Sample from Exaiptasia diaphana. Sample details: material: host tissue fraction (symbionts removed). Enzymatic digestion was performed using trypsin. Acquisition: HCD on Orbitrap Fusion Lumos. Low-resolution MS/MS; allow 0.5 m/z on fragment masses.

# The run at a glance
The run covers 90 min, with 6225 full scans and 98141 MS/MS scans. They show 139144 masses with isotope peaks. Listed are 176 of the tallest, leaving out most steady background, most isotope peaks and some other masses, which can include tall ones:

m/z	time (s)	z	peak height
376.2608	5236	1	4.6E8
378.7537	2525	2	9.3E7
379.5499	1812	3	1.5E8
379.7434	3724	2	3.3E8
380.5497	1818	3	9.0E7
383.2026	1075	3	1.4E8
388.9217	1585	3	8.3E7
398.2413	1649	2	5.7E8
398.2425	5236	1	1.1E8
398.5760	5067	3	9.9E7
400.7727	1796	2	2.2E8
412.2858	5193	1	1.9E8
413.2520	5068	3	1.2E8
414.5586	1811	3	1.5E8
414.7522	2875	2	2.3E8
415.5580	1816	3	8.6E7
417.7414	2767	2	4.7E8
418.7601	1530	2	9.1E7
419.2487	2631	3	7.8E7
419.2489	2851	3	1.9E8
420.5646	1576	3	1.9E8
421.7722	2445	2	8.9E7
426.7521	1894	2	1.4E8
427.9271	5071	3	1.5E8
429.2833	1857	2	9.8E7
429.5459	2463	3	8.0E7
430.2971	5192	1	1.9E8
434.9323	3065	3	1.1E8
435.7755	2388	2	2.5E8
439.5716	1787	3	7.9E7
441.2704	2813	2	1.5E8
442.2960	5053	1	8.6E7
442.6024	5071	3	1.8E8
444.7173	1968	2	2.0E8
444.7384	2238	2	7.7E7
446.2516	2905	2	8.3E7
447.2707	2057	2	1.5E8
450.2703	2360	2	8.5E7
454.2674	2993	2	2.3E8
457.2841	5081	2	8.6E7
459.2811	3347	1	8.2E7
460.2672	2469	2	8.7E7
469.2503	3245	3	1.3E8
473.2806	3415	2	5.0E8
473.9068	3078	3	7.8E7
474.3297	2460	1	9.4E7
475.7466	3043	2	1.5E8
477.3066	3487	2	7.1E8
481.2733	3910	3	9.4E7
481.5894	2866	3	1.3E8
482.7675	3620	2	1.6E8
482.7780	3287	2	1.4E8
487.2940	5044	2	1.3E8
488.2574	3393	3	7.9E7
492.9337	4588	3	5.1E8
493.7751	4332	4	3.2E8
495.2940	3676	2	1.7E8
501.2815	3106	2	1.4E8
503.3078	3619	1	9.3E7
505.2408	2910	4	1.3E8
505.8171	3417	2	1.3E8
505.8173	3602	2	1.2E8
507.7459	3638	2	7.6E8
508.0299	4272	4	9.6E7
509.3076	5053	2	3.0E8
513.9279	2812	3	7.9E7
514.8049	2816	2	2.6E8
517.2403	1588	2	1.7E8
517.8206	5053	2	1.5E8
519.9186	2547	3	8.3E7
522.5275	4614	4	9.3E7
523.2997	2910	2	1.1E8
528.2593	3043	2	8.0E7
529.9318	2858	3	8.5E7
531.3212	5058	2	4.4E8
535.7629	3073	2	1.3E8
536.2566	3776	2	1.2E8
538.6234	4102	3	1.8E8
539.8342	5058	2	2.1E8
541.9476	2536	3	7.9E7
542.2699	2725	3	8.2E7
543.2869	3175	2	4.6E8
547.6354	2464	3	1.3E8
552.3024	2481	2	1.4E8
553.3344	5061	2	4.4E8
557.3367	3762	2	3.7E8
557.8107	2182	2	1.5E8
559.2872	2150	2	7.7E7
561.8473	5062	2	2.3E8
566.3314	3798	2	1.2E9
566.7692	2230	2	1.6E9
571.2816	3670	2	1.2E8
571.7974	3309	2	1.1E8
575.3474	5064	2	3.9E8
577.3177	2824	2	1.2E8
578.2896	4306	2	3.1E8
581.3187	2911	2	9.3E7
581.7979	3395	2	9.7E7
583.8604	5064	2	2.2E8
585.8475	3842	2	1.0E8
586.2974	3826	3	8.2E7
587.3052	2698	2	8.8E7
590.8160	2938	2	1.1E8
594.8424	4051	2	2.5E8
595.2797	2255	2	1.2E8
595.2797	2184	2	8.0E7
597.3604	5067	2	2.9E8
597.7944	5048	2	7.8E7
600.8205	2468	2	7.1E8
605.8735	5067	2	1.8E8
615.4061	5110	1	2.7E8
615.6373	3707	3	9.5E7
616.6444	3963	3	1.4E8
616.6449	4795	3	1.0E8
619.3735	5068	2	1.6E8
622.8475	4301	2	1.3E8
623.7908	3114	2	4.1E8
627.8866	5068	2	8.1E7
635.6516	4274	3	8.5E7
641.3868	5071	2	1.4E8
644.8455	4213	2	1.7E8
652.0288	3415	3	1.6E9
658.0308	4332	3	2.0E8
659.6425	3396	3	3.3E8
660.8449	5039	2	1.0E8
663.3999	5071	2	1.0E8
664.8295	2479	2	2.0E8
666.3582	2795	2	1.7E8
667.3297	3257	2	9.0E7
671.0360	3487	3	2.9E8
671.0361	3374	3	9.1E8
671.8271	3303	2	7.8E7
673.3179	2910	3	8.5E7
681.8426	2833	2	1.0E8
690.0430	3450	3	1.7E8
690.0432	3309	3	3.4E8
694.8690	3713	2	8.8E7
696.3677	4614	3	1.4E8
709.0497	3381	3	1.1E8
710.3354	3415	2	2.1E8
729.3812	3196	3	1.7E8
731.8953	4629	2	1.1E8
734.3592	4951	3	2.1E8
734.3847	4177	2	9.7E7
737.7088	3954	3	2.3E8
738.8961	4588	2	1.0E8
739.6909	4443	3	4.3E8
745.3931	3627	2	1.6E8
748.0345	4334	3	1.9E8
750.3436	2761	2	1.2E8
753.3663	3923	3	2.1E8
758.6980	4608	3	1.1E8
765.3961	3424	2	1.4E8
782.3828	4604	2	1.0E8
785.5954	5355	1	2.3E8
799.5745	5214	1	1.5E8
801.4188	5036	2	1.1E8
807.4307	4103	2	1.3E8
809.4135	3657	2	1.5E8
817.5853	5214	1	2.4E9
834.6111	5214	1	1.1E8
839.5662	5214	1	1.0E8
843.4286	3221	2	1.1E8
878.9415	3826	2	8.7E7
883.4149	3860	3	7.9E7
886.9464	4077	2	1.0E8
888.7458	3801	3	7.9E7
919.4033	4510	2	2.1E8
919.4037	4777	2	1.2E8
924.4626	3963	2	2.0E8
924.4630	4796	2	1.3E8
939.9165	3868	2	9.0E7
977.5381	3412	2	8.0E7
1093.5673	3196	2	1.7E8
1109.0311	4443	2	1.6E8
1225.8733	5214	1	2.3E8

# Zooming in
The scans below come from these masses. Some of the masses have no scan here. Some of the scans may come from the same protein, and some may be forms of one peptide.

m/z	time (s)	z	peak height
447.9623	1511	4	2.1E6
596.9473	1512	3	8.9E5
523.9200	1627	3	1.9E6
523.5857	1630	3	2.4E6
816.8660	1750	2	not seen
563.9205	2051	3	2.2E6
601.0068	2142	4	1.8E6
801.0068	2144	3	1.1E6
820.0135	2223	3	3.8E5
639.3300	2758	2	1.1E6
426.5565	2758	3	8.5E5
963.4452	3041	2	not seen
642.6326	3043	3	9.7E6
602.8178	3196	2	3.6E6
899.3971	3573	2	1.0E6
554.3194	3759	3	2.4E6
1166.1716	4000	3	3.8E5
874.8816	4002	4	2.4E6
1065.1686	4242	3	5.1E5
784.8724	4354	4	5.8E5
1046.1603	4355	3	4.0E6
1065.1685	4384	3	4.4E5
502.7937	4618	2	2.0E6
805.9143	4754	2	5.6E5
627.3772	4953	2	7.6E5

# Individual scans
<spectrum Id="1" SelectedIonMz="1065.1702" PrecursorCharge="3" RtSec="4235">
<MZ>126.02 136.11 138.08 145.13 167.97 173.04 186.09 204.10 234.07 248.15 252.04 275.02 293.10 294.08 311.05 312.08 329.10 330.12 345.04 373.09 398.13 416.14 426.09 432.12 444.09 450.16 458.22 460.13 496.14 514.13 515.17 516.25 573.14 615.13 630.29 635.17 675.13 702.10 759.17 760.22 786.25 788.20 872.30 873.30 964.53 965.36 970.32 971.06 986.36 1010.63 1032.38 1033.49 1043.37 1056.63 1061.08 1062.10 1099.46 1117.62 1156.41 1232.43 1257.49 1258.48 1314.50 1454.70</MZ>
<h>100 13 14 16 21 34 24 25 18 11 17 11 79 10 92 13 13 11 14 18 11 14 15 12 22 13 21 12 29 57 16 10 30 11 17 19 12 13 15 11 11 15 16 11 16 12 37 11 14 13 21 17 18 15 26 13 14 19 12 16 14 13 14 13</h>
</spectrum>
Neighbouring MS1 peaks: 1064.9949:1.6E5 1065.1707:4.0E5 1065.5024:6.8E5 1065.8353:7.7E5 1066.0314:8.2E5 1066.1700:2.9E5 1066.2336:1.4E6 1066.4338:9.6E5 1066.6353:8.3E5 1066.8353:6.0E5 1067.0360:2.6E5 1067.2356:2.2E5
Assignments: 173.04: b2, 248.15: y2, 458.22: y4, 573.14: y9(2+) or y14(3+), 630.29: y5, 872.30: y7, 873.30: y7 isotope, 970.32: y25(3+), 1010.63: y17(2+), 1032.38: y8, 1033.49: y8 isotope, 1061.08: y18(2+), 1117.62: y19(2+), 1156.41: b11-H2O, 1232.43: y10, 1454.70: y25(2+)
Possible peptides: {"TAIPDC[+57.0215]SSQLTC[+57.0215]AADQELSLC[+57.0215]NKD[+57.0215]PLTK": "doubtful, 35%"}
From: Uncharacterized protein (A0A913YQI2), if the peptide is right

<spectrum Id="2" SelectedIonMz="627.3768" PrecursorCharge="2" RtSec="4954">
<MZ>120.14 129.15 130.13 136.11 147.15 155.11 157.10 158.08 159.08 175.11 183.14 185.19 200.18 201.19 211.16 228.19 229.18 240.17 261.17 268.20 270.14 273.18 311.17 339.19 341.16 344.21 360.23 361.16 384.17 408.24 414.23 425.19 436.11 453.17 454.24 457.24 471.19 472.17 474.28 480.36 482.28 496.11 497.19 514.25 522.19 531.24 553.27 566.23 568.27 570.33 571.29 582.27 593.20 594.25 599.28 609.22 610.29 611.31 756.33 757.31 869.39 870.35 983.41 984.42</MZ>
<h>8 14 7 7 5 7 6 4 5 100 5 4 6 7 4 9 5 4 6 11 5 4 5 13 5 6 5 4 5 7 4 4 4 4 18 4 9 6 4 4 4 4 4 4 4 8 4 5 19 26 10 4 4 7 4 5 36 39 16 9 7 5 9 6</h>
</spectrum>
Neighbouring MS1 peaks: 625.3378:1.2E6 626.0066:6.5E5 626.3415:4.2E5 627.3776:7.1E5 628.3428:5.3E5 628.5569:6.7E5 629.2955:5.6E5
Assignments: 129.15: a2 or y1-H2O, 147.15: y1, 157.10: b2, 159.08: imm W, 261.17: y2, 270.14: b3, 360.23: y3, 384.17: b4, 497.19: b5, 553.27: y5-NH3, 570.33: y5, 571.29: y5 isotope, 756.33: y6, 757.31: y6 isotope, 869.39: y7, 870.35: y7 isotope, 983.41: y8, 984.42: y8 isotope
Possible peptides: {"GVINLWPLVNK via the M+1 peak": "confident, 99%"}
From: Cation-dependent mannose-6-phosphate receptor-like (A0A913YBZ1)

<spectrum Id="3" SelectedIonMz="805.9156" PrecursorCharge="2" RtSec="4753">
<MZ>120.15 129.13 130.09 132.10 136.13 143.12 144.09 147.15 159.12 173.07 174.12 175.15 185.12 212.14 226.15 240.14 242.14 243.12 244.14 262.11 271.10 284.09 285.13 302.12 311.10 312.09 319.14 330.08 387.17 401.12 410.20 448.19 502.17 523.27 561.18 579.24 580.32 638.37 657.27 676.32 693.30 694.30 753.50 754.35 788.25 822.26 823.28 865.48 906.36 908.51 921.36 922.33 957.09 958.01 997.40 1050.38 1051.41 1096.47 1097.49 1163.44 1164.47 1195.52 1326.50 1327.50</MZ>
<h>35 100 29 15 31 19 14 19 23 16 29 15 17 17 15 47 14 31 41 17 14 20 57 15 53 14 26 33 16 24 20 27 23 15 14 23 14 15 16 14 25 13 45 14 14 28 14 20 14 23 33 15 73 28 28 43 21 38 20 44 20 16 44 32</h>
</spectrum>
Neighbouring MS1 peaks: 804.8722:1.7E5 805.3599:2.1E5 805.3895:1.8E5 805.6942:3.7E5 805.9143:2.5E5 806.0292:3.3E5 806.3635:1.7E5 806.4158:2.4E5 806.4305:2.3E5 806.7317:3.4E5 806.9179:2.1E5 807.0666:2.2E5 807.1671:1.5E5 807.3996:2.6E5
Assignments: 120.15: imm F, 129.13: a1, 136.13: imm Y, 262.11: y2, 285.13: b2, 448.19: b3, 523.27: y4, 561.18: b4, 693.30: y6, 694.30: y6 isotope, 822.26: y7, 823.28: y7 isotope, 921.36: y8, 922.33: y8 isotope, 1050.38: y9, 1051.41: y9 isotope, 1163.44: y10, 1164.47: y10 isotope, 1326.50: y11, 1327.50: y11 isotope
Possible peptides: {"[+57.0215]-VQYLEVEGLFNSR": "leaning, 70%"}
From: Uncharacterized protein (A0A913XLR9), if the peptide is right

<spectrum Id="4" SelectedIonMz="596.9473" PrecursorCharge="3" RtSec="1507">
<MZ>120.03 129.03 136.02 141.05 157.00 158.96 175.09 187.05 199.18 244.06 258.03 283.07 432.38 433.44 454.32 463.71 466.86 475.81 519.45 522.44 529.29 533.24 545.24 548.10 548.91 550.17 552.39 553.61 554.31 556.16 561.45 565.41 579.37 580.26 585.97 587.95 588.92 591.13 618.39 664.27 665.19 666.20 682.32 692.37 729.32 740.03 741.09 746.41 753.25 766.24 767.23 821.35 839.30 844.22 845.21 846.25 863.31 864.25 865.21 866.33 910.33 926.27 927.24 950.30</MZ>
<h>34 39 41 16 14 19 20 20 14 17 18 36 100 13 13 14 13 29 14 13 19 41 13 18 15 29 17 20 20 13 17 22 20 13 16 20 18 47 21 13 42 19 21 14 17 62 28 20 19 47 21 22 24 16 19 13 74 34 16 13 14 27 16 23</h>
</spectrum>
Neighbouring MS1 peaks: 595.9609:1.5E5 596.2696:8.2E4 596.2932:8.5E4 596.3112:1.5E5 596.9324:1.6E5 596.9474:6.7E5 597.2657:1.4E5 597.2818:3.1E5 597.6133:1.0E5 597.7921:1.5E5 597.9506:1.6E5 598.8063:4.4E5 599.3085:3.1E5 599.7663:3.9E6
Assignments: 120.03: imm F, 136.02: imm Y, 157.00: y1-H2O, 175.09: y1, 283.07: a2, 432.38: y7(2+), 463.71: b8(2+), 475.81: y8(2+), 550.17: y4, 591.13: p-H2O(3+), 618.39: y11(2+), 665.19: y5, 666.20: y5 isotope, 682.32: y12(2+), 740.03: y13(2+), 766.24: y6, 767.23: y6 isotope, 821.35: y14(2+), 839.30: b7, 863.31: y7, 864.25: y7 isotope, 926.27: b8, 927.24: b8 isotope, 950.30: y8
Possible peptides: {"FYDKGEVSPTDC[+57.0215]SKR": "confident, 99%"}
From: Uncharacterized protein (A0A913YQI2)

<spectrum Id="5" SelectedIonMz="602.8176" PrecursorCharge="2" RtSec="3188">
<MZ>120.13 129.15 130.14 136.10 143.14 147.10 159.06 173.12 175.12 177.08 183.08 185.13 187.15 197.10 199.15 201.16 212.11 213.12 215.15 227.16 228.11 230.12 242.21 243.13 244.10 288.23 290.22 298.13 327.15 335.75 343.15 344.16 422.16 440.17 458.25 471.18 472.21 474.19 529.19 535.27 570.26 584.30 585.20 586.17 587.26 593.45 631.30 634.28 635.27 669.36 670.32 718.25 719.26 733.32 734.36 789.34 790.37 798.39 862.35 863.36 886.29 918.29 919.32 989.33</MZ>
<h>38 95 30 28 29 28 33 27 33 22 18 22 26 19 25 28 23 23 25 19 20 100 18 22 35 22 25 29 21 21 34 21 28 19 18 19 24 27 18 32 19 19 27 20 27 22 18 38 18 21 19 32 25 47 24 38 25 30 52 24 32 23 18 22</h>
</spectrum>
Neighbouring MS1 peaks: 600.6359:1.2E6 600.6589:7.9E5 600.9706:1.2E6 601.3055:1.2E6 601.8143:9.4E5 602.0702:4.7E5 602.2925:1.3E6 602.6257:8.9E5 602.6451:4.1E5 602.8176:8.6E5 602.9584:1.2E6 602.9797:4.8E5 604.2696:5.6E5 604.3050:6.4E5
Assignments: 129.15: y1-H2O, 147.10: y1, 212.11: b2-H2O, 213.12: b2-NH3, 230.12: b2, 343.15: b3, 422.16: y3, 472.21: b4, 535.27: y4, 634.28: y5, 635.27: y5 isotope, 733.32: y6, 734.36: y6 isotope, 862.35: y7, 863.36: y7 isotope
Possible peptides: {"DNIEVVLM[+15.9949]QK": "confident, 98%"}
From: Uncharacterized protein (A0A913YQI2)

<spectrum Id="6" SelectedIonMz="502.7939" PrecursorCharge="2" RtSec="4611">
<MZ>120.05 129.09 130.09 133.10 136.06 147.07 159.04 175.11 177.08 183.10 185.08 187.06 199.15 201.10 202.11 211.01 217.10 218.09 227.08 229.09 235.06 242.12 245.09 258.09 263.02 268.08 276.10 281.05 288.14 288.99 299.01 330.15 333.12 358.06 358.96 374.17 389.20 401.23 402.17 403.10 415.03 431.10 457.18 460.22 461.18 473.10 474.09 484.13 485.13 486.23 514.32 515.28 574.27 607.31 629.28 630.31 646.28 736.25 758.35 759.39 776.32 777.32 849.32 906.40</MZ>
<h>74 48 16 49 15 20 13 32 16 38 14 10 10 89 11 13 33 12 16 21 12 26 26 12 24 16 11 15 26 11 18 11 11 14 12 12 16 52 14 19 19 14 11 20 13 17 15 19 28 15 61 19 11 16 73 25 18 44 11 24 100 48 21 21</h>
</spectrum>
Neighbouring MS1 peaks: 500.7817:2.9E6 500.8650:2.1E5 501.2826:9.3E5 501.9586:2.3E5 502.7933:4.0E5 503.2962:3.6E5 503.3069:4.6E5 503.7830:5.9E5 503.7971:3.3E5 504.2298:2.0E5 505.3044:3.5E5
Assignments: 120.05: imm F, 175.11: y1, 201.10: a2, 211.01: b2-H2O, 229.09: b2, 288.14: y2, 358.06: b3-H2O, 401.23: y3, 402.17: y3 isotope, 473.10: b4-H2O, 514.32: y4, 515.28: y4 isotope, 629.28: y5, 630.31: y5 isotope, 759.39: y6-NH3, 776.32: y6, 777.32: y6 isotope
Possible peptides: {"EVFDILLR": "fairly confident, 95%"}
From: COMM domain-containing protein 3 (A0A913WPT9)

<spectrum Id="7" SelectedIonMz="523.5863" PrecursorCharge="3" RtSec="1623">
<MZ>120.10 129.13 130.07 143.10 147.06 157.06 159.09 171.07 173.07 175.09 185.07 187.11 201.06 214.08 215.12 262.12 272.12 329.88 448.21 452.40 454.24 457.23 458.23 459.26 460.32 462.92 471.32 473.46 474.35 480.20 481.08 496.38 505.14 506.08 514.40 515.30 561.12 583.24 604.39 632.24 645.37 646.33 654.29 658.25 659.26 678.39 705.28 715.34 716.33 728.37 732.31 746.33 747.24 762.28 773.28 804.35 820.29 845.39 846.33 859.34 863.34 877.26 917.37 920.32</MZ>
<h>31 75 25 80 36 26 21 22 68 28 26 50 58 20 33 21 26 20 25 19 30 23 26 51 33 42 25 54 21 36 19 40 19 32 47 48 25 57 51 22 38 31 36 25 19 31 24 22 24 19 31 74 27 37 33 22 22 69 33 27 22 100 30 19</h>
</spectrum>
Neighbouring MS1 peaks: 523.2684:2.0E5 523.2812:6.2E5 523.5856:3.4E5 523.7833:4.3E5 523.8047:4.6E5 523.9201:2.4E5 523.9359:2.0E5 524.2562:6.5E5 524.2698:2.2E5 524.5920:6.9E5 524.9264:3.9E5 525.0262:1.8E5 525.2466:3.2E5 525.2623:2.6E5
Assignments: 120.10: imm F, 157.06: y1-H2O, 175.09: y1, 187.11: a2, 215.12: b2, 272.12: y2, 329.88: y6(2+), 457.23: y4, 496.38: y9(2+), 561.12: y10(2+), 604.39: y11(2+), 658.25: y6, 728.37: y13(2+), 773.28: y7, 920.32: y8
Possible peptides: {"LTM[+15.9949]SEAFDSNGKPR": "confident, 99%"}
From: Serine/threonine-protein phosphatase (A0A913YGW6)

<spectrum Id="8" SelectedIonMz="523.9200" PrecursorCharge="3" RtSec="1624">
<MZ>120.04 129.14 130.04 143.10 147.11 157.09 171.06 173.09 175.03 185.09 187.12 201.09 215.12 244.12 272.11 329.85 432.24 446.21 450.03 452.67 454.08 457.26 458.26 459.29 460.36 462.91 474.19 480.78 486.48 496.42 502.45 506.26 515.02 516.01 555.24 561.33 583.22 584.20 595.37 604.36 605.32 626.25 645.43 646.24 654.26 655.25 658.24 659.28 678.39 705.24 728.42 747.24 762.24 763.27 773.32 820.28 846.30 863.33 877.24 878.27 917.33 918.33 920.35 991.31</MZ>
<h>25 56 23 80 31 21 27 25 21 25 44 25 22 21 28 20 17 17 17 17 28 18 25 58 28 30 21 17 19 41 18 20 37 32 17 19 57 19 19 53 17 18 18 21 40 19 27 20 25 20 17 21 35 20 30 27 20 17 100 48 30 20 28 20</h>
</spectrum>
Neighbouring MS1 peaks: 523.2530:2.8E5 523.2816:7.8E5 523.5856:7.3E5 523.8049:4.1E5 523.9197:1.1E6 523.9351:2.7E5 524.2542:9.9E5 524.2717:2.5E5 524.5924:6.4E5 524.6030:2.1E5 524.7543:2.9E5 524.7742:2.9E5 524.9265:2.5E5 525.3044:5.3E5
Assignments: 120.04: imm F, 157.09: y1-H2O, 175.03: y1, 187.12: a2, 215.12: b2, 272.11: y2, 329.85: y6(2+), 457.26: y4, 496.42: y9(2+), 604.36: y11(2+), 658.24: y6, 728.42: y13(2+), 773.32: y7, 920.35: y8, 991.31: y9
Possible peptides: {"LTM[+15.9949]SEAFDSNGKPR via the M+1 peak": "confident, 99%"}
From: Serine/threonine-protein phosphatase (A0A913YGW6)

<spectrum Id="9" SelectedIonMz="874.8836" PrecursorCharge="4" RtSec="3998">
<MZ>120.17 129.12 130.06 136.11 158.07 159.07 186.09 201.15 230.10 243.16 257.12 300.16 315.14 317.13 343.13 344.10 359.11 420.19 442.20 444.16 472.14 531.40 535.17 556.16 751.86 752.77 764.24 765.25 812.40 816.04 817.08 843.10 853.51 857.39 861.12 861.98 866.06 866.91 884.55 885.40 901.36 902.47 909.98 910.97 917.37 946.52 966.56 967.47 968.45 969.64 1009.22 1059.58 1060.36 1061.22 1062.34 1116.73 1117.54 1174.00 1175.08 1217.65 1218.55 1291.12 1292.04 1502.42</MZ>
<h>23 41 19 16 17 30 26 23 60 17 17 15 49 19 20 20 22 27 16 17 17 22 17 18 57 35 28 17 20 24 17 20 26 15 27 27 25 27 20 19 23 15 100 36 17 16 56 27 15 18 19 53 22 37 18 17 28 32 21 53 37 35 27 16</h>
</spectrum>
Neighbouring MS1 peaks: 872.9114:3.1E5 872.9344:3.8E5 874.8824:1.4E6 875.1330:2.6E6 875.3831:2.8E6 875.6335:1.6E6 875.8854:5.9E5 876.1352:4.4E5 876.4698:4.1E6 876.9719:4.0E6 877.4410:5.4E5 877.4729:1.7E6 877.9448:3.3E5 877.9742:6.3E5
Assignments: 120.17: imm F, 129.12: y1-H2O, 159.07: imm W, 230.10: b3, 315.14: a4, 343.13: b4, 420.19: y3, 444.16: a5, 472.14: b5, 531.40: y9(2+), 535.17: y4, 751.86: y13(2+), 764.24: y7, 765.25: y7 isotope, 816.04: y14(2+), 861.12: y22(3+), 901.36: y8, 902.47: y8 isotope, 909.98: y16(2+), 946.52: y25(3+), 966.56: y17(2+), 1009.22: y27(3+), 1059.58: y18(2+), 1061.22: y9, 1062.34: y9 isotope, 1174.00: y20(2+), 1217.65: y21(2+), 1291.12: y22(2+), 1502.42: y13
Possible peptides: {"GGDIETSANAFSNDWISTKPTQDC[+57.0215]HGGDDWSK": "confident, 99%"}
From: Uncharacterized protein (A0A913YQI2)

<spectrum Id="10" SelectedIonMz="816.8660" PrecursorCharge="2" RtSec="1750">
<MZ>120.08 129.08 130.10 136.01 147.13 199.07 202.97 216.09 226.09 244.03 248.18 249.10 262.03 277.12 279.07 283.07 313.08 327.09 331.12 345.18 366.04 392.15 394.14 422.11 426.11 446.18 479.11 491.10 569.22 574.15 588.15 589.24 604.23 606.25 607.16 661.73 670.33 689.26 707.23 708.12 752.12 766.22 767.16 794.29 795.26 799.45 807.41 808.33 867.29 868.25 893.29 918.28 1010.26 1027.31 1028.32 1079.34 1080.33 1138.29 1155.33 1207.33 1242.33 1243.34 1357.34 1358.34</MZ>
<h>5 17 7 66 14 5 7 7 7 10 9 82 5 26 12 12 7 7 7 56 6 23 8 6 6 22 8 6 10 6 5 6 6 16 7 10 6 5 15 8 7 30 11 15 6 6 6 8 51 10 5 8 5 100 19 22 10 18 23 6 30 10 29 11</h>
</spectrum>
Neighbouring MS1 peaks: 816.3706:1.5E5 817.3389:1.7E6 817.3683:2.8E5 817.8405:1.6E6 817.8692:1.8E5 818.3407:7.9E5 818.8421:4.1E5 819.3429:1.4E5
Against scan 4, this peptide measures about 156.10 Da lighter. Moved by the same mass, divided by the ion's charge: scan 4's y4 to 394.14 (y3 here), y7 to 707.23 (y6 here), y8 to 794.29 (y7 here), y12(2+) to 604.23 (y11(2+) here), y13(2+) to 661.73 (y12(2+) here).
Assignments: 129.08: y1-H2O, 136.01: imm Y, 147.13: y1, 216.09: y2-H2O, 283.07: a2, 394.14: y3, 426.11: b3, 491.10: y4-H2O, 604.23: y11(2+), 661.73: y12(2+), 689.26: y6-H2O, 707.23: y6, 708.12: y6 isotope, 794.29: y7, 795.26: y7 isotope, 893.29: y8, 1079.34: y10, 1080.33: y10 isotope, 1207.33: y11
Possible peptides: {"FYDKGEVSPTDC[+57.0215]SK": "fairly confident, 95%"}
From: Uncharacterized protein (A0A913YQI2)

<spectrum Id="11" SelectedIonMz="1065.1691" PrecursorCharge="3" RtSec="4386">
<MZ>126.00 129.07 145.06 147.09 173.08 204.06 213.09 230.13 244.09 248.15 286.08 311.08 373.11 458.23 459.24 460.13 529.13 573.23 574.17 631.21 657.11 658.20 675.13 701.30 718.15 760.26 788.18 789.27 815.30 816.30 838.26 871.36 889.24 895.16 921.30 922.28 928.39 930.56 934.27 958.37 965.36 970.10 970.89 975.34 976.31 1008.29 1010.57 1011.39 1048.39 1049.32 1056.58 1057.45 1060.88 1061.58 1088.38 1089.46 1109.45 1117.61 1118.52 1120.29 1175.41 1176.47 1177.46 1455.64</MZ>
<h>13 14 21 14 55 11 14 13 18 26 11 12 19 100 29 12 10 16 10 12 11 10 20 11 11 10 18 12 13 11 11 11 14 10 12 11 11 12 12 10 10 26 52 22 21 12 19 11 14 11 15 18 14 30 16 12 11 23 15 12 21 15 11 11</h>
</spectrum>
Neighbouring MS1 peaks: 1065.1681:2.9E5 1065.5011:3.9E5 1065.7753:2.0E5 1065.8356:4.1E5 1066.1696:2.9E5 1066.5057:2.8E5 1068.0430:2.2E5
Assignments: 129.07: y1-H2O, 145.06: a2, 147.09: y1, 173.08: b2, 230.13: y2-H2O or y4(2+), 248.15: y2, 286.08: b3, 458.23: y4, 459.24: y4 isotope, 573.23: y5, 701.30: y6, 815.30: y7, 895.16: y15(2+), 930.56: y16(2+), 958.37: y8-NH3, 975.34: y8, 1010.57: y17(2+), 1060.88: y18(2+), 1088.38: y9, 1089.46: y9 isotope, 1117.61: y19(2+), 1175.41: y10, 1176.47: y10 isotope
Possible peptides: {"TAIPDC[+57.0215]SSQLTC[+57.0215]AADQE[+57.0215]LSLC[+57.0215]NKDPLTK": "doubtful, 35%", "TAIPDC[+57.0215]SSQLTC[+57.0215]AAD[+57.0215]QELSLC[+57.0215]NKDPLTK": "doubtful, 35%"}
The fragments leave the site open.
From: Uncharacterized protein (A0A913YQI2), if the peptide is right

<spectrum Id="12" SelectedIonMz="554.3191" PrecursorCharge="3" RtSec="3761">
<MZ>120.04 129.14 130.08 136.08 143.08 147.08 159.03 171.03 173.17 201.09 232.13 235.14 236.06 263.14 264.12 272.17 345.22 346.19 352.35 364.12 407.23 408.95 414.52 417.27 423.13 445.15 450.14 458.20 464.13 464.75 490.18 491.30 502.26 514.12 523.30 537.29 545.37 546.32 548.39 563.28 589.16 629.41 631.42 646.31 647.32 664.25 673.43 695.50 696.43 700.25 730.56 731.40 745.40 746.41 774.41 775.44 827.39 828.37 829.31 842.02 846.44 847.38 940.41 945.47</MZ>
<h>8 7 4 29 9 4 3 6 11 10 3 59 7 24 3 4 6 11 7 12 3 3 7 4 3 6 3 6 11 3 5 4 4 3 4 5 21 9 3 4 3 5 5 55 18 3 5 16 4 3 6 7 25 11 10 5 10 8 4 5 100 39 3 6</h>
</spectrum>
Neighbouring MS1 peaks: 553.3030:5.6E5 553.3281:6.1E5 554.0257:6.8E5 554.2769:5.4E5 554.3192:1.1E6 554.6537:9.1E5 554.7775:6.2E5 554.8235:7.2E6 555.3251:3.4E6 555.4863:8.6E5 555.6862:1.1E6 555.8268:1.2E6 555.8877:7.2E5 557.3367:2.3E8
Assignments: 129.14: y1-H2O, 143.08: a2, 147.08: y1, 171.03: b2, 272.17: b3, 464.13: y14(3+), 631.42: y7, 695.50: y14(2+), 730.56: y8, 827.39: y9
Possible peptides: {"GLTPTGH[+57.0215]LPVGLLSGGK": "doubtful, 35%"}
From: Serine/threonine-protein phosphatase (A0A913YGW6), if the peptide is right

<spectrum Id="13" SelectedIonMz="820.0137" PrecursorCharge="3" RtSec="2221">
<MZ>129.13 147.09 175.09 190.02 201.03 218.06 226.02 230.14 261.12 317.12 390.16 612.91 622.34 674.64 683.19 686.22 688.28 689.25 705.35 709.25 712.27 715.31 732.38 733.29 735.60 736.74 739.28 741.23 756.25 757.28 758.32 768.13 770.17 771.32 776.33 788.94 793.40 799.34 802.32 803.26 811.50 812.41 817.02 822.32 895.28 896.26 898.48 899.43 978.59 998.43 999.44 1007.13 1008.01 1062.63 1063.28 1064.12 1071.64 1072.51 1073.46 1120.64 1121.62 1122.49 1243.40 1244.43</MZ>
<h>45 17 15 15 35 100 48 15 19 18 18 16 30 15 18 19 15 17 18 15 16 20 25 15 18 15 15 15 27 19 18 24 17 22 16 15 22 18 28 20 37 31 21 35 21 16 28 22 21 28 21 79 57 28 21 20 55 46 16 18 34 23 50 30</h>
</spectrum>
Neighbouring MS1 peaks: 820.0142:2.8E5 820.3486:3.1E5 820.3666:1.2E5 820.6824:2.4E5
Assignments: 129.13: y1-H2O, 147.09: y1, 190.02: a2, 218.06: b2, 261.12: y2, 317.12: b3, 390.16: y3, 622.34: y10(2+), 686.22: y11(2+), 732.38: y6, 733.29: y6 isotope, 817.02: y13(2+), 895.28: y7, 898.48: y14(2+), 978.59: y15(2+), 1007.13: y16(2+), 1062.63: y17-H2O(2+), 1071.64: y17(2+), 1243.40: y10, 1244.43: y10 isotope
Possible peptides: {"GC[+57.0215]VEGC[+57.0215]YC[+57.0215]TKPGH[+57.0215]YLNDENK": "leaning, 70%"}
From: Uncharacterized protein (A0A913YQI2), if the peptide is right

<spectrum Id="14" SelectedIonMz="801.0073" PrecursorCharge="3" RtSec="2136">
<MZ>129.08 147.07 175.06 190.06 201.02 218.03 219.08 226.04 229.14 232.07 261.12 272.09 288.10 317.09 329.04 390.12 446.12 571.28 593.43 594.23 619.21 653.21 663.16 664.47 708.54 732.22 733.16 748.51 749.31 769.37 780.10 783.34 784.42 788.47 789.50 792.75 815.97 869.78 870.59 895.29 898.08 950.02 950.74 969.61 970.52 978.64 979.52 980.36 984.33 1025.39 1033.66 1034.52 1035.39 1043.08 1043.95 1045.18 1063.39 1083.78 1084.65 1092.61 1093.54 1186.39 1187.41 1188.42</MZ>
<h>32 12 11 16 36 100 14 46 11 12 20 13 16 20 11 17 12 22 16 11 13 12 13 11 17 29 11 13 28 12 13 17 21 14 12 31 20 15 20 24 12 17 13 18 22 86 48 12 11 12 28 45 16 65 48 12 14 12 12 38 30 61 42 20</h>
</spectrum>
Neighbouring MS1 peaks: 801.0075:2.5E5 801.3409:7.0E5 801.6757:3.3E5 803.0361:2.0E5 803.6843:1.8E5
Assignments: 129.08: y1-H2O, 147.07: y1, 190.06: a2, 218.03: b2, 261.12: y2, 317.09: b3, 390.12: y3, 446.12: b4, 619.21: y5, 663.16: b6, 732.22: y6, 733.16: y6 isotope, 788.47: y13(2+), 869.78: y14(2+), 895.29: y7, 950.02: y15(2+), 978.64: y16(2+), 1043.08: y17(2+), 1092.61: y18(2+), 1186.39: y10, 1187.41: y10 isotope
Possible peptides: {"GC[+57.0215]VEGC[+57.0215]YC[+57.0215]TKPGHYLNDENK": "confident, 99%"}
From: Uncharacterized protein (A0A913YQI2)

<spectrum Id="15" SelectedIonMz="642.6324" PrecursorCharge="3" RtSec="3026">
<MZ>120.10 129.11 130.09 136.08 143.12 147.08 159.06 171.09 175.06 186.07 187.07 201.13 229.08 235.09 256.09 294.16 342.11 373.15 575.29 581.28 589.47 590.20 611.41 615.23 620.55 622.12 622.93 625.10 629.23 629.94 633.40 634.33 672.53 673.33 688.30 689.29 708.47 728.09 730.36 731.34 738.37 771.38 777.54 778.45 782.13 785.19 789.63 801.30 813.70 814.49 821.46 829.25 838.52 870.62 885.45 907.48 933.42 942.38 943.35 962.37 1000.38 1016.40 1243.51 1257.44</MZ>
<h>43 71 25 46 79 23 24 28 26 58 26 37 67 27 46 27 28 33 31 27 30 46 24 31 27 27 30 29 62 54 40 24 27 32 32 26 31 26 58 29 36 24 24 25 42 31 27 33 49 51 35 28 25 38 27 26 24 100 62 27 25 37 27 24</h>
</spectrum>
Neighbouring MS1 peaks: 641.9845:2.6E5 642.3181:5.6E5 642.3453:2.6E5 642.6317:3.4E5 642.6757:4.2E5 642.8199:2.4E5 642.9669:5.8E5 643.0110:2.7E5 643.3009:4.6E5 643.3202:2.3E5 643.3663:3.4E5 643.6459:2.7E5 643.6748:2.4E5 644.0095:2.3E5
Assignments: 120.10: imm F, 129.11: y1-H2O, 136.08: imm Y, 147.08: y1, 201.13: b2, 575.29: y5, 629.23: y10(2+), 708.47: y12(2+), 738.37: y6, 885.45: y7, 1000.38: y8, 1257.44: y10
Possible peptides: {"ISM[+15.9949]YASPC[+57.0215]DFYSVNKK": "confident, 99%"}
From: Uncharacterized protein (A0A913YQI2)

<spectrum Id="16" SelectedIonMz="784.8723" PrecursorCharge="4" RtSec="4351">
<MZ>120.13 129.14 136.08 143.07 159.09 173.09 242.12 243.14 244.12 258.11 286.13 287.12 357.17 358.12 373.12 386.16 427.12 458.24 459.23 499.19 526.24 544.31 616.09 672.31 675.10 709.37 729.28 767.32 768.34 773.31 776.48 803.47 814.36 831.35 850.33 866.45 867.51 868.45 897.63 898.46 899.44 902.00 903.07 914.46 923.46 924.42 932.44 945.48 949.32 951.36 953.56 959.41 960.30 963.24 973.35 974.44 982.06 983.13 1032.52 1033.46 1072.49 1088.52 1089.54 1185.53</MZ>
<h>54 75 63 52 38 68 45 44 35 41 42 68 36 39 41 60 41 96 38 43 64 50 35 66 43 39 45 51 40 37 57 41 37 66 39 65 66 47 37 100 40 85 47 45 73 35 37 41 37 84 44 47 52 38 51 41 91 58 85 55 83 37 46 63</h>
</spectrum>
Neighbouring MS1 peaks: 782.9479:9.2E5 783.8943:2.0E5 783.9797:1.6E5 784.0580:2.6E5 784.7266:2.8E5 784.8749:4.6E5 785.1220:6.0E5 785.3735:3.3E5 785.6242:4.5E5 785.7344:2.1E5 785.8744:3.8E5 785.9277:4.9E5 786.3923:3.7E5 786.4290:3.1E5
Assignments: 173.09: b2, 258.11: a3, 286.13: b3, 458.24: y4, 459.23: y4 isotope, 831.35: y14(2+), 866.45: y15(2+), 902.00: y16(2+), 951.36: y25(3+), 960.30: b9, 982.06: y17(2+), 1032.52: y18(2+), 1088.52: y9
Possible peptides: {"TAIPDC[+57.0215]SSQLTC[+57.0215]AADQELSLC[+57.0215]NKDPLTK": "fairly confident, 90%"}
From: Uncharacterized protein (A0A913YQI2)

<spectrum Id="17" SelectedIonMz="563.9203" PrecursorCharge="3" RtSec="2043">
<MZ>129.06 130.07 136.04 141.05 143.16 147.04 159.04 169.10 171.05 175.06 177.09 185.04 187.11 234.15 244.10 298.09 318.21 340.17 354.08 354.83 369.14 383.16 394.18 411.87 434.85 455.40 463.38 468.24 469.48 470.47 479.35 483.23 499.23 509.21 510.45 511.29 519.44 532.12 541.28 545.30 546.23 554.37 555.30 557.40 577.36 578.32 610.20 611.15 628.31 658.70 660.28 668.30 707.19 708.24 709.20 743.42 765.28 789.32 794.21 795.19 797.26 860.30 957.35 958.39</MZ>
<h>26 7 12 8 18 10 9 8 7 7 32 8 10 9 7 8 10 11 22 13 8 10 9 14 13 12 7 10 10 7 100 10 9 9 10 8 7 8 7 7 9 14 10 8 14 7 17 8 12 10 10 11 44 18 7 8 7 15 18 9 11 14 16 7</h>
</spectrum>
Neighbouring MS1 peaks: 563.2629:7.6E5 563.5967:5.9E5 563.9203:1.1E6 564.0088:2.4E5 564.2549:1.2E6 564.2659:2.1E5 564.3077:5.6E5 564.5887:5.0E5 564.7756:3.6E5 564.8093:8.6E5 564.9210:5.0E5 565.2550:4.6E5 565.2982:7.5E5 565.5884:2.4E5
Against scan 10, this peptide measures about 57.02 Da heavier. The peaks in common include that scan's y1, y3, y6 and y7.
Assignments: 129.06: y1-H2O, 136.04: imm Y, 147.04: y1, 177.09: a1, 234.15: y2, 340.17: a2, 354.08: y6(2+), 394.18: y3, 483.23: b8-H2O(2+) or b3, 509.21: y4, 610.20: y5, 668.30: b5, 707.19: y6, 708.24: y6 isotope, 743.42: y13(2+), 794.21: y7, 795.19: y7 isotope, 797.26: b6
Possible peptides: {"[+57.0215]-FYDKGEVSPTDC[+57.0215]SK": "leaning, 70%"}
From: Uncharacterized protein (A0A913YQI2), if the peptide is right

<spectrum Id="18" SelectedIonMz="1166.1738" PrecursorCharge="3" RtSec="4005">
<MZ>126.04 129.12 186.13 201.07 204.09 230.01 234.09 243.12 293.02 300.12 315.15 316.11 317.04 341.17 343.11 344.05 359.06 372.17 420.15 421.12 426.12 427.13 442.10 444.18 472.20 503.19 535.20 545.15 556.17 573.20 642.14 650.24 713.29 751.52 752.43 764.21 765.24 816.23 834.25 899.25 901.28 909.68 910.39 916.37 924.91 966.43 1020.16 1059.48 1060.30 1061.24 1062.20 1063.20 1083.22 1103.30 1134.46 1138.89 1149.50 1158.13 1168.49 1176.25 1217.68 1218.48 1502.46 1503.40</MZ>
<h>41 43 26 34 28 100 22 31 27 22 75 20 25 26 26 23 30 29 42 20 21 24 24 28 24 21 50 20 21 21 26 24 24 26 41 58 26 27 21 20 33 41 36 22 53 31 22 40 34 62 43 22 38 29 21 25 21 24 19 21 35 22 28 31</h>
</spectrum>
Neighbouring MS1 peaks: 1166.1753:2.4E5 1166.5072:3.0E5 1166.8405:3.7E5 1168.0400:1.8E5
Same neutral mass as scan 9, at another charge and at about the same time. Recurring here: scan 9's y8, y9, y13, y14(2+), y16(2+), y17(2+), y18(2+) and y21(2+).
Assignments: 129.12: y1-H2O, 230.01: b3, 234.09: y2, 343.11: b4, 420.15: y3, 444.18: a5, 472.20: b5, 535.20: y4, 545.15: a6, 573.20: b6, 642.14: b7-H2O, 650.24: y5, 713.29: b8-H2O, 764.21: y7, 765.24: y7 isotope, 816.23: y14(2+), 899.25: b10-NH3, 901.28: y8, 909.68: y16(2+), 916.37: b10, 924.91: b18-H2O(2+), 966.43: y17(2+), 1059.48: y18(2+), 1061.24: y9, 1062.20: y9 isotope, 1176.25: y10, 1217.68: y21(2+), 1502.46: y13, 1503.40: y13 isotope
Possible peptides: {"GGDIETSANAFSNDWISTKPTQDC[+57.0215]HGGDDWSK": "confident, 99%"}
From: Uncharacterized protein (A0A913YQI2)

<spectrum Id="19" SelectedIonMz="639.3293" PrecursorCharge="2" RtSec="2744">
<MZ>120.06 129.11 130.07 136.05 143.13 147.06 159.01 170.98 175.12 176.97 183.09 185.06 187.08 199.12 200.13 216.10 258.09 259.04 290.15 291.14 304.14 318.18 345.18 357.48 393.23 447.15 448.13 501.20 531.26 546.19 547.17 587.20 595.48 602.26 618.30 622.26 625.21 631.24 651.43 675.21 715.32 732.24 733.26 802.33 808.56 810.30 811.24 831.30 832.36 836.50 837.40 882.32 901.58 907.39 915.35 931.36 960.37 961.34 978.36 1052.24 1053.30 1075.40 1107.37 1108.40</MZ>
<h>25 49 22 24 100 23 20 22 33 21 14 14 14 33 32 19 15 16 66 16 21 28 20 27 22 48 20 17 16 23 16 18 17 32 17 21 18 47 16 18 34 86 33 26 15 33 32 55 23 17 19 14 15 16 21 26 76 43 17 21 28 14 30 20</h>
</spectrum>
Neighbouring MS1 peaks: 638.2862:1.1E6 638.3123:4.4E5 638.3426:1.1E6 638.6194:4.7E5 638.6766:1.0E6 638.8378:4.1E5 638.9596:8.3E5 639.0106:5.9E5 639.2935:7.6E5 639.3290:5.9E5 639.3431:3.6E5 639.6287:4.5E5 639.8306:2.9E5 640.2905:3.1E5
Assignments: 120.06: imm F, 143.13: a1, 170.98: b1, 175.12: y1, 258.09: y2-H2O, 259.04: y2-NH3, 290.15: a2, 318.18: b2, 447.15: b3, 448.13: b3 isotope, 531.26: y5, 546.19: b4, 618.30: y6, 631.24: p-NH3(2+), 675.21: y7, 732.24: y8, 733.26: y8 isotope, 831.30: y9, 832.36: y9 isotope, 915.35: b9, 960.37: y10, 961.34: y10 isotope, 1107.37: y11, 1108.40: y11 isotope
Possible peptides: {"[+57.0215]-LFEVGGSPASTR": "fairly confident, 85%"}
From: Serine/threonine-protein phosphatase (A0A913YGW6)

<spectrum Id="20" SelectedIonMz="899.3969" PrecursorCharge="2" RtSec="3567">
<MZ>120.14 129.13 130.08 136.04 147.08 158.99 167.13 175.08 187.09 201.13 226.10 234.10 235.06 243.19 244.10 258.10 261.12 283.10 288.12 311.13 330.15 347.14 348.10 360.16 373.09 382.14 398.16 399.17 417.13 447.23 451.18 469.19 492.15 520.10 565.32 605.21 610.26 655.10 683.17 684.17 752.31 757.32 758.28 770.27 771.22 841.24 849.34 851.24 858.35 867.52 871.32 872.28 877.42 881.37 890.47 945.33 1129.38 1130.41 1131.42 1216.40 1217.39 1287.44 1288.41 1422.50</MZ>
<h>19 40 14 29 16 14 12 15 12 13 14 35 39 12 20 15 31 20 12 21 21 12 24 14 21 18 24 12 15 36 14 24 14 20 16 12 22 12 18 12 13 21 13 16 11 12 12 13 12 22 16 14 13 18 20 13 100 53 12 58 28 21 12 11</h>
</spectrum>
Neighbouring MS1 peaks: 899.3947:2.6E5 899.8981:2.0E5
Relative to scan 15, this peptide measures about 128.10 Da lighter. Recurring here: scan 15's b2 and y1. Shifted by that mass, divided by the ion's charge: that scan's y5 to 447.23 (y4 here), y6 to 610.26 (y5 here), y7 to 757.32 (y6 here), y10 to 1129.38 (y9 here), y10(2+) to 565.32 (y9(2+) here).
Assignments: 120.14: imm F, 129.13: y1-H2O, 136.04: imm Y, 147.08: y1, 201.13: b2, 244.10: y2-NH3, 261.12: y2, 330.15: b3-H2O, 348.10: b3, 360.16: y3, 447.23: y4, 565.32: y9(2+), 610.26: y5, 757.32: y6, 758.28: y6 isotope, 890.47: p-H2O(2+), 1129.38: y9, 1130.41: y9 isotope, 1216.40: y10, 1217.39: y10 isotope, 1287.44: y11, 1288.41: y11 isotope
Possible peptides: {"ISM[+15.9949]YASPC[+57.0215]DFYSVNK": "confident, 99%"}
From: Uncharacterized protein (A0A913YQI2)

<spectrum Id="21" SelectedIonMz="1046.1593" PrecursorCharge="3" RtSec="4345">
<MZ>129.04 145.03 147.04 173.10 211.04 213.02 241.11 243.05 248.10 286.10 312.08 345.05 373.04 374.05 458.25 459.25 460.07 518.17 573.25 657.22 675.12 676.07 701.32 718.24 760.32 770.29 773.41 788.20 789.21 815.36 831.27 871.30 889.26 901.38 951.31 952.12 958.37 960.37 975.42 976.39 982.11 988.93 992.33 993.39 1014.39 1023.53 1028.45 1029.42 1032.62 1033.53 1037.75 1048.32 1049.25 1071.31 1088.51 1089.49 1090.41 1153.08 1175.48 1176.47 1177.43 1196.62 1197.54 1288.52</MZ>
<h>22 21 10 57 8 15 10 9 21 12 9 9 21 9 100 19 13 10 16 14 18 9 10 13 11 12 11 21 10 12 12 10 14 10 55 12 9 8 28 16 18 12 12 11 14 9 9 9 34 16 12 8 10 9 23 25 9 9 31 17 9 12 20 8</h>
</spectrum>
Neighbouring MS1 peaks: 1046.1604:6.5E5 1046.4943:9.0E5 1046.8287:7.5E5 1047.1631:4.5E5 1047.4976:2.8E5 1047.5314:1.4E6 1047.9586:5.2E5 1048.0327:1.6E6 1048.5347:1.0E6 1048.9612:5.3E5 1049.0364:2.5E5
Same neutral mass as scan 16, at another charge and at about the same time. Shared peaks include scan 16's b2, b3, b9, y4, y9, y17(2+), y18(2+) and y25(3+).
Assignments: 129.04: y1-H2O, 145.03: a2, 147.04: y1, 173.10: b2, 248.10: y2, 286.10: b3, 458.25: y4, 459.25: y4 isotope, 573.25: y5, 701.32: y6, 773.41: y13(2+), 815.36: y7, 951.31: y25(3+), 958.37: y8-NH3, 960.37: b9, 975.42: y8, 976.39: y8 isotope, 982.11: y17(2+), 1032.62: y18(2+), 1088.51: y9, 1089.49: y19(2+), 1153.08: y20(2+), 1175.48: y10, 1176.47: y10 isotope, 1196.62: y21(2+), 1288.52: y11
Possible peptides: {"TAIPDC[+57.0215]SSQLTC[+57.0215]AADQELSLC[+57.0215]NKDPLTK": "confident, 99%"}
From: Uncharacterized protein (A0A913YQI2)

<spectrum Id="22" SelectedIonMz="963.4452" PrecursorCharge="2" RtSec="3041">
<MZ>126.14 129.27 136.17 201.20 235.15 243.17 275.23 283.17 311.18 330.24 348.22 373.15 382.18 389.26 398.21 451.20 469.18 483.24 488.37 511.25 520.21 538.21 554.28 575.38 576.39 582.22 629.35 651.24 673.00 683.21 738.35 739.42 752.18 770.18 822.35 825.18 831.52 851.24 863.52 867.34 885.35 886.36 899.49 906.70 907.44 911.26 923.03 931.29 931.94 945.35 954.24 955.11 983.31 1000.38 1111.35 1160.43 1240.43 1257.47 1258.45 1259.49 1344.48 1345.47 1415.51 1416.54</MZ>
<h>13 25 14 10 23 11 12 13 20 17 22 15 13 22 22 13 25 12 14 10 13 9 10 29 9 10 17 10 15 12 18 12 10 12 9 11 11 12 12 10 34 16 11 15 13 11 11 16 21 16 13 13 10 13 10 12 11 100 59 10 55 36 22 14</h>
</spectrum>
Same neutral mass as scan 15, at another charge and at about the same time. The peaks in common include that scan's b2, y5, y6, y7, y8, y10 and y10(2+).
Assignments: 136.17: imm Y, 201.20: b2, 275.23: y2, 348.22: b3, 389.26: y3, 483.24: a4, 488.37: y4, 511.25: b4, 554.28: a5, 575.38: y5, 576.39: y5 isotope, 582.22: b5, 629.35: y10(2+), 651.24: b6-H2O, 673.00: y11(2+), 738.35: y6, 739.42: y6 isotope, 863.52: y14(2+), 867.34: y7-H2O, 885.35: y7, 886.36: y7 isotope, 954.24: p-H2O(2+), 983.31: y8-NH3, 1000.38: y8, 1160.43: y9, 1240.43: y10-NH3, 1257.47: y10, 1258.45: y10 isotope, 1344.48: y11, 1345.47: y11 isotope, 1415.51: y12, 1416.54: y12 isotope
Possible peptides: {"ISM[+15.9949]YASPC[+57.0215]DFYSVNKK": "confident, 99%"}
From: Uncharacterized protein (A0A913YQI2)

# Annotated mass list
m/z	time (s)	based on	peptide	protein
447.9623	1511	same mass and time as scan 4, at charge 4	FYDKGEVSPTDC[+57.0215]SKR	Uncharacterized protein (A0A913YQI2)
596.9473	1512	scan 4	FYDKGEVSPTDC[+57.0215]SKR	Uncharacterized protein (A0A913YQI2)
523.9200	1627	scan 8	LTM[+15.9949]SEAFDSNGKPR via the M+1 peak	Serine/threonine-protein phosphatase (A0A913YGW6)
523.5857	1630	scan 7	LTM[+15.9949]SEAFDSNGKPR	Serine/threonine-protein phosphatase (A0A913YGW6)
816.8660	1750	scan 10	FYDKGEVSPTDC[+57.0215]SK	Uncharacterized protein (A0A913YQI2)
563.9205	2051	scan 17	[+57.0215]-FYDKGEVSPTDC[+57.0215]SK (uncertain)	Uncharacterized protein (A0A913YQI2), if the peptide is right
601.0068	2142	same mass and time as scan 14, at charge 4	GC[+57.0215]VEGC[+57.0215]YC[+57.0215]TKPGHYLNDENK	Uncharacterized protein (A0A913YQI2)
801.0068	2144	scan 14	GC[+57.0215]VEGC[+57.0215]YC[+57.0215]TKPGHYLNDENK	Uncharacterized protein (A0A913YQI2)
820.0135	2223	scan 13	GC[+57.0215]VEGC[+57.0215]YC[+57.0215]TKPGH[+57.0215]YLNDENK (uncertain)	Uncharacterized protein (A0A913YQI2), if the peptide is right
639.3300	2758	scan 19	[+57.0215]-LFEVGGSPASTR	Serine/threonine-protein phosphatase (A0A913YGW6)
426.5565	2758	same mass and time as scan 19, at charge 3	[+57.0215]-LFEVGGSPASTR	Serine/threonine-protein phosphatase (A0A913YGW6)
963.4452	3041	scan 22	ISM[+15.9949]YASPC[+57.0215]DFYSVNKK	Uncharacterized protein (A0A913YQI2)
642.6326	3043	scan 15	ISM[+15.9949]YASPC[+57.0215]DFYSVNKK	Uncharacterized protein (A0A913YQI2)
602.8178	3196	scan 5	DNIEVVLM[+15.9949]QK	Uncharacterized protein (A0A913YQI2)
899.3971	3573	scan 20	ISM[+15.9949]YASPC[+57.0215]DFYSVNK	Uncharacterized protein (A0A913YQI2)
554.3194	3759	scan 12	GLTPTGH[+57.0215]LPVGLLSGGK (only a guess)	Serine/threonine-protein phosphatase (A0A913YGW6), if the peptide is right
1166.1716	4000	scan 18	GGDIETSANAFSNDWISTKPTQDC[+57.0215]HGGDDWSK	Uncharacterized protein (A0A913YQI2)
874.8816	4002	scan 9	GGDIETSANAFSNDWISTKPTQDC[+57.0215]HGGDDWSK	Uncharacterized protein (A0A913YQI2)
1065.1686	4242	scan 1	TAIPDC[+57.0215]SSQLTC[+57.0215]AADQELSLC[+57.0215]NKD[+57.0215]PLTK (only a guess)	Uncharacterized protein (A0A913YQI2), if the peptide is right
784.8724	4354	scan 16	TAIPDC[+57.0215]SSQLTC[+57.0215]AADQELSLC[+57.0215]NKDPLTK	Uncharacterized protein (A0A913YQI2)
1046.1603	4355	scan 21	TAIPDC[+57.0215]SSQLTC[+57.0215]AADQELSLC[+57.0215]NKDPLTK	Uncharacterized protein (A0A913YQI2)
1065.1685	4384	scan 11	TAIPDC[+57.0215]SSQLTC[+57.0215]AADQE[+57.0215]LSLC[+57.0215]NKDPLTK (only a guess)	Uncharacterized protein (A0A913YQI2), if the peptide is right
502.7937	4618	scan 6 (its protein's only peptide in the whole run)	EVFDILLR	COMM domain-containing protein 3 (A0A913WPT9) (rests on one peptide)
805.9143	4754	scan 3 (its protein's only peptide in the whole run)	[+57.0215]-VQYLEVEGLFNSR (uncertain)	Uncharacterized protein (A0A913XLR9), if the peptide is right (rests on one peptide)
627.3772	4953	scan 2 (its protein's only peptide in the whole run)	GVINLWPLVNK via the M+1 peak	Cation-dependent mannose-6-phosphate receptor-like (A0A913YBZ1) (rests on one peptide)

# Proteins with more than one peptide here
- Scans 4, 5, 9, 10, 14, 15, 16, 18, 20, 21 and 22: 8 peptides of Uncharacterized protein (A0A913YQI2). These scans cover residues 1061-1108, 1174-1201, 1223-1242, 1344-1358 and 1440-1449 of its 2245 residues. Scans 1, 11, 13 and 17 may belong here too.
- Scans 7, 8 and 19: 2 peptides of Serine/threonine-protein phosphatase (A0A913YGW6). These scans cover residues 26-39 and 98-109 of its 480 residues. Scan 12 may belong here too.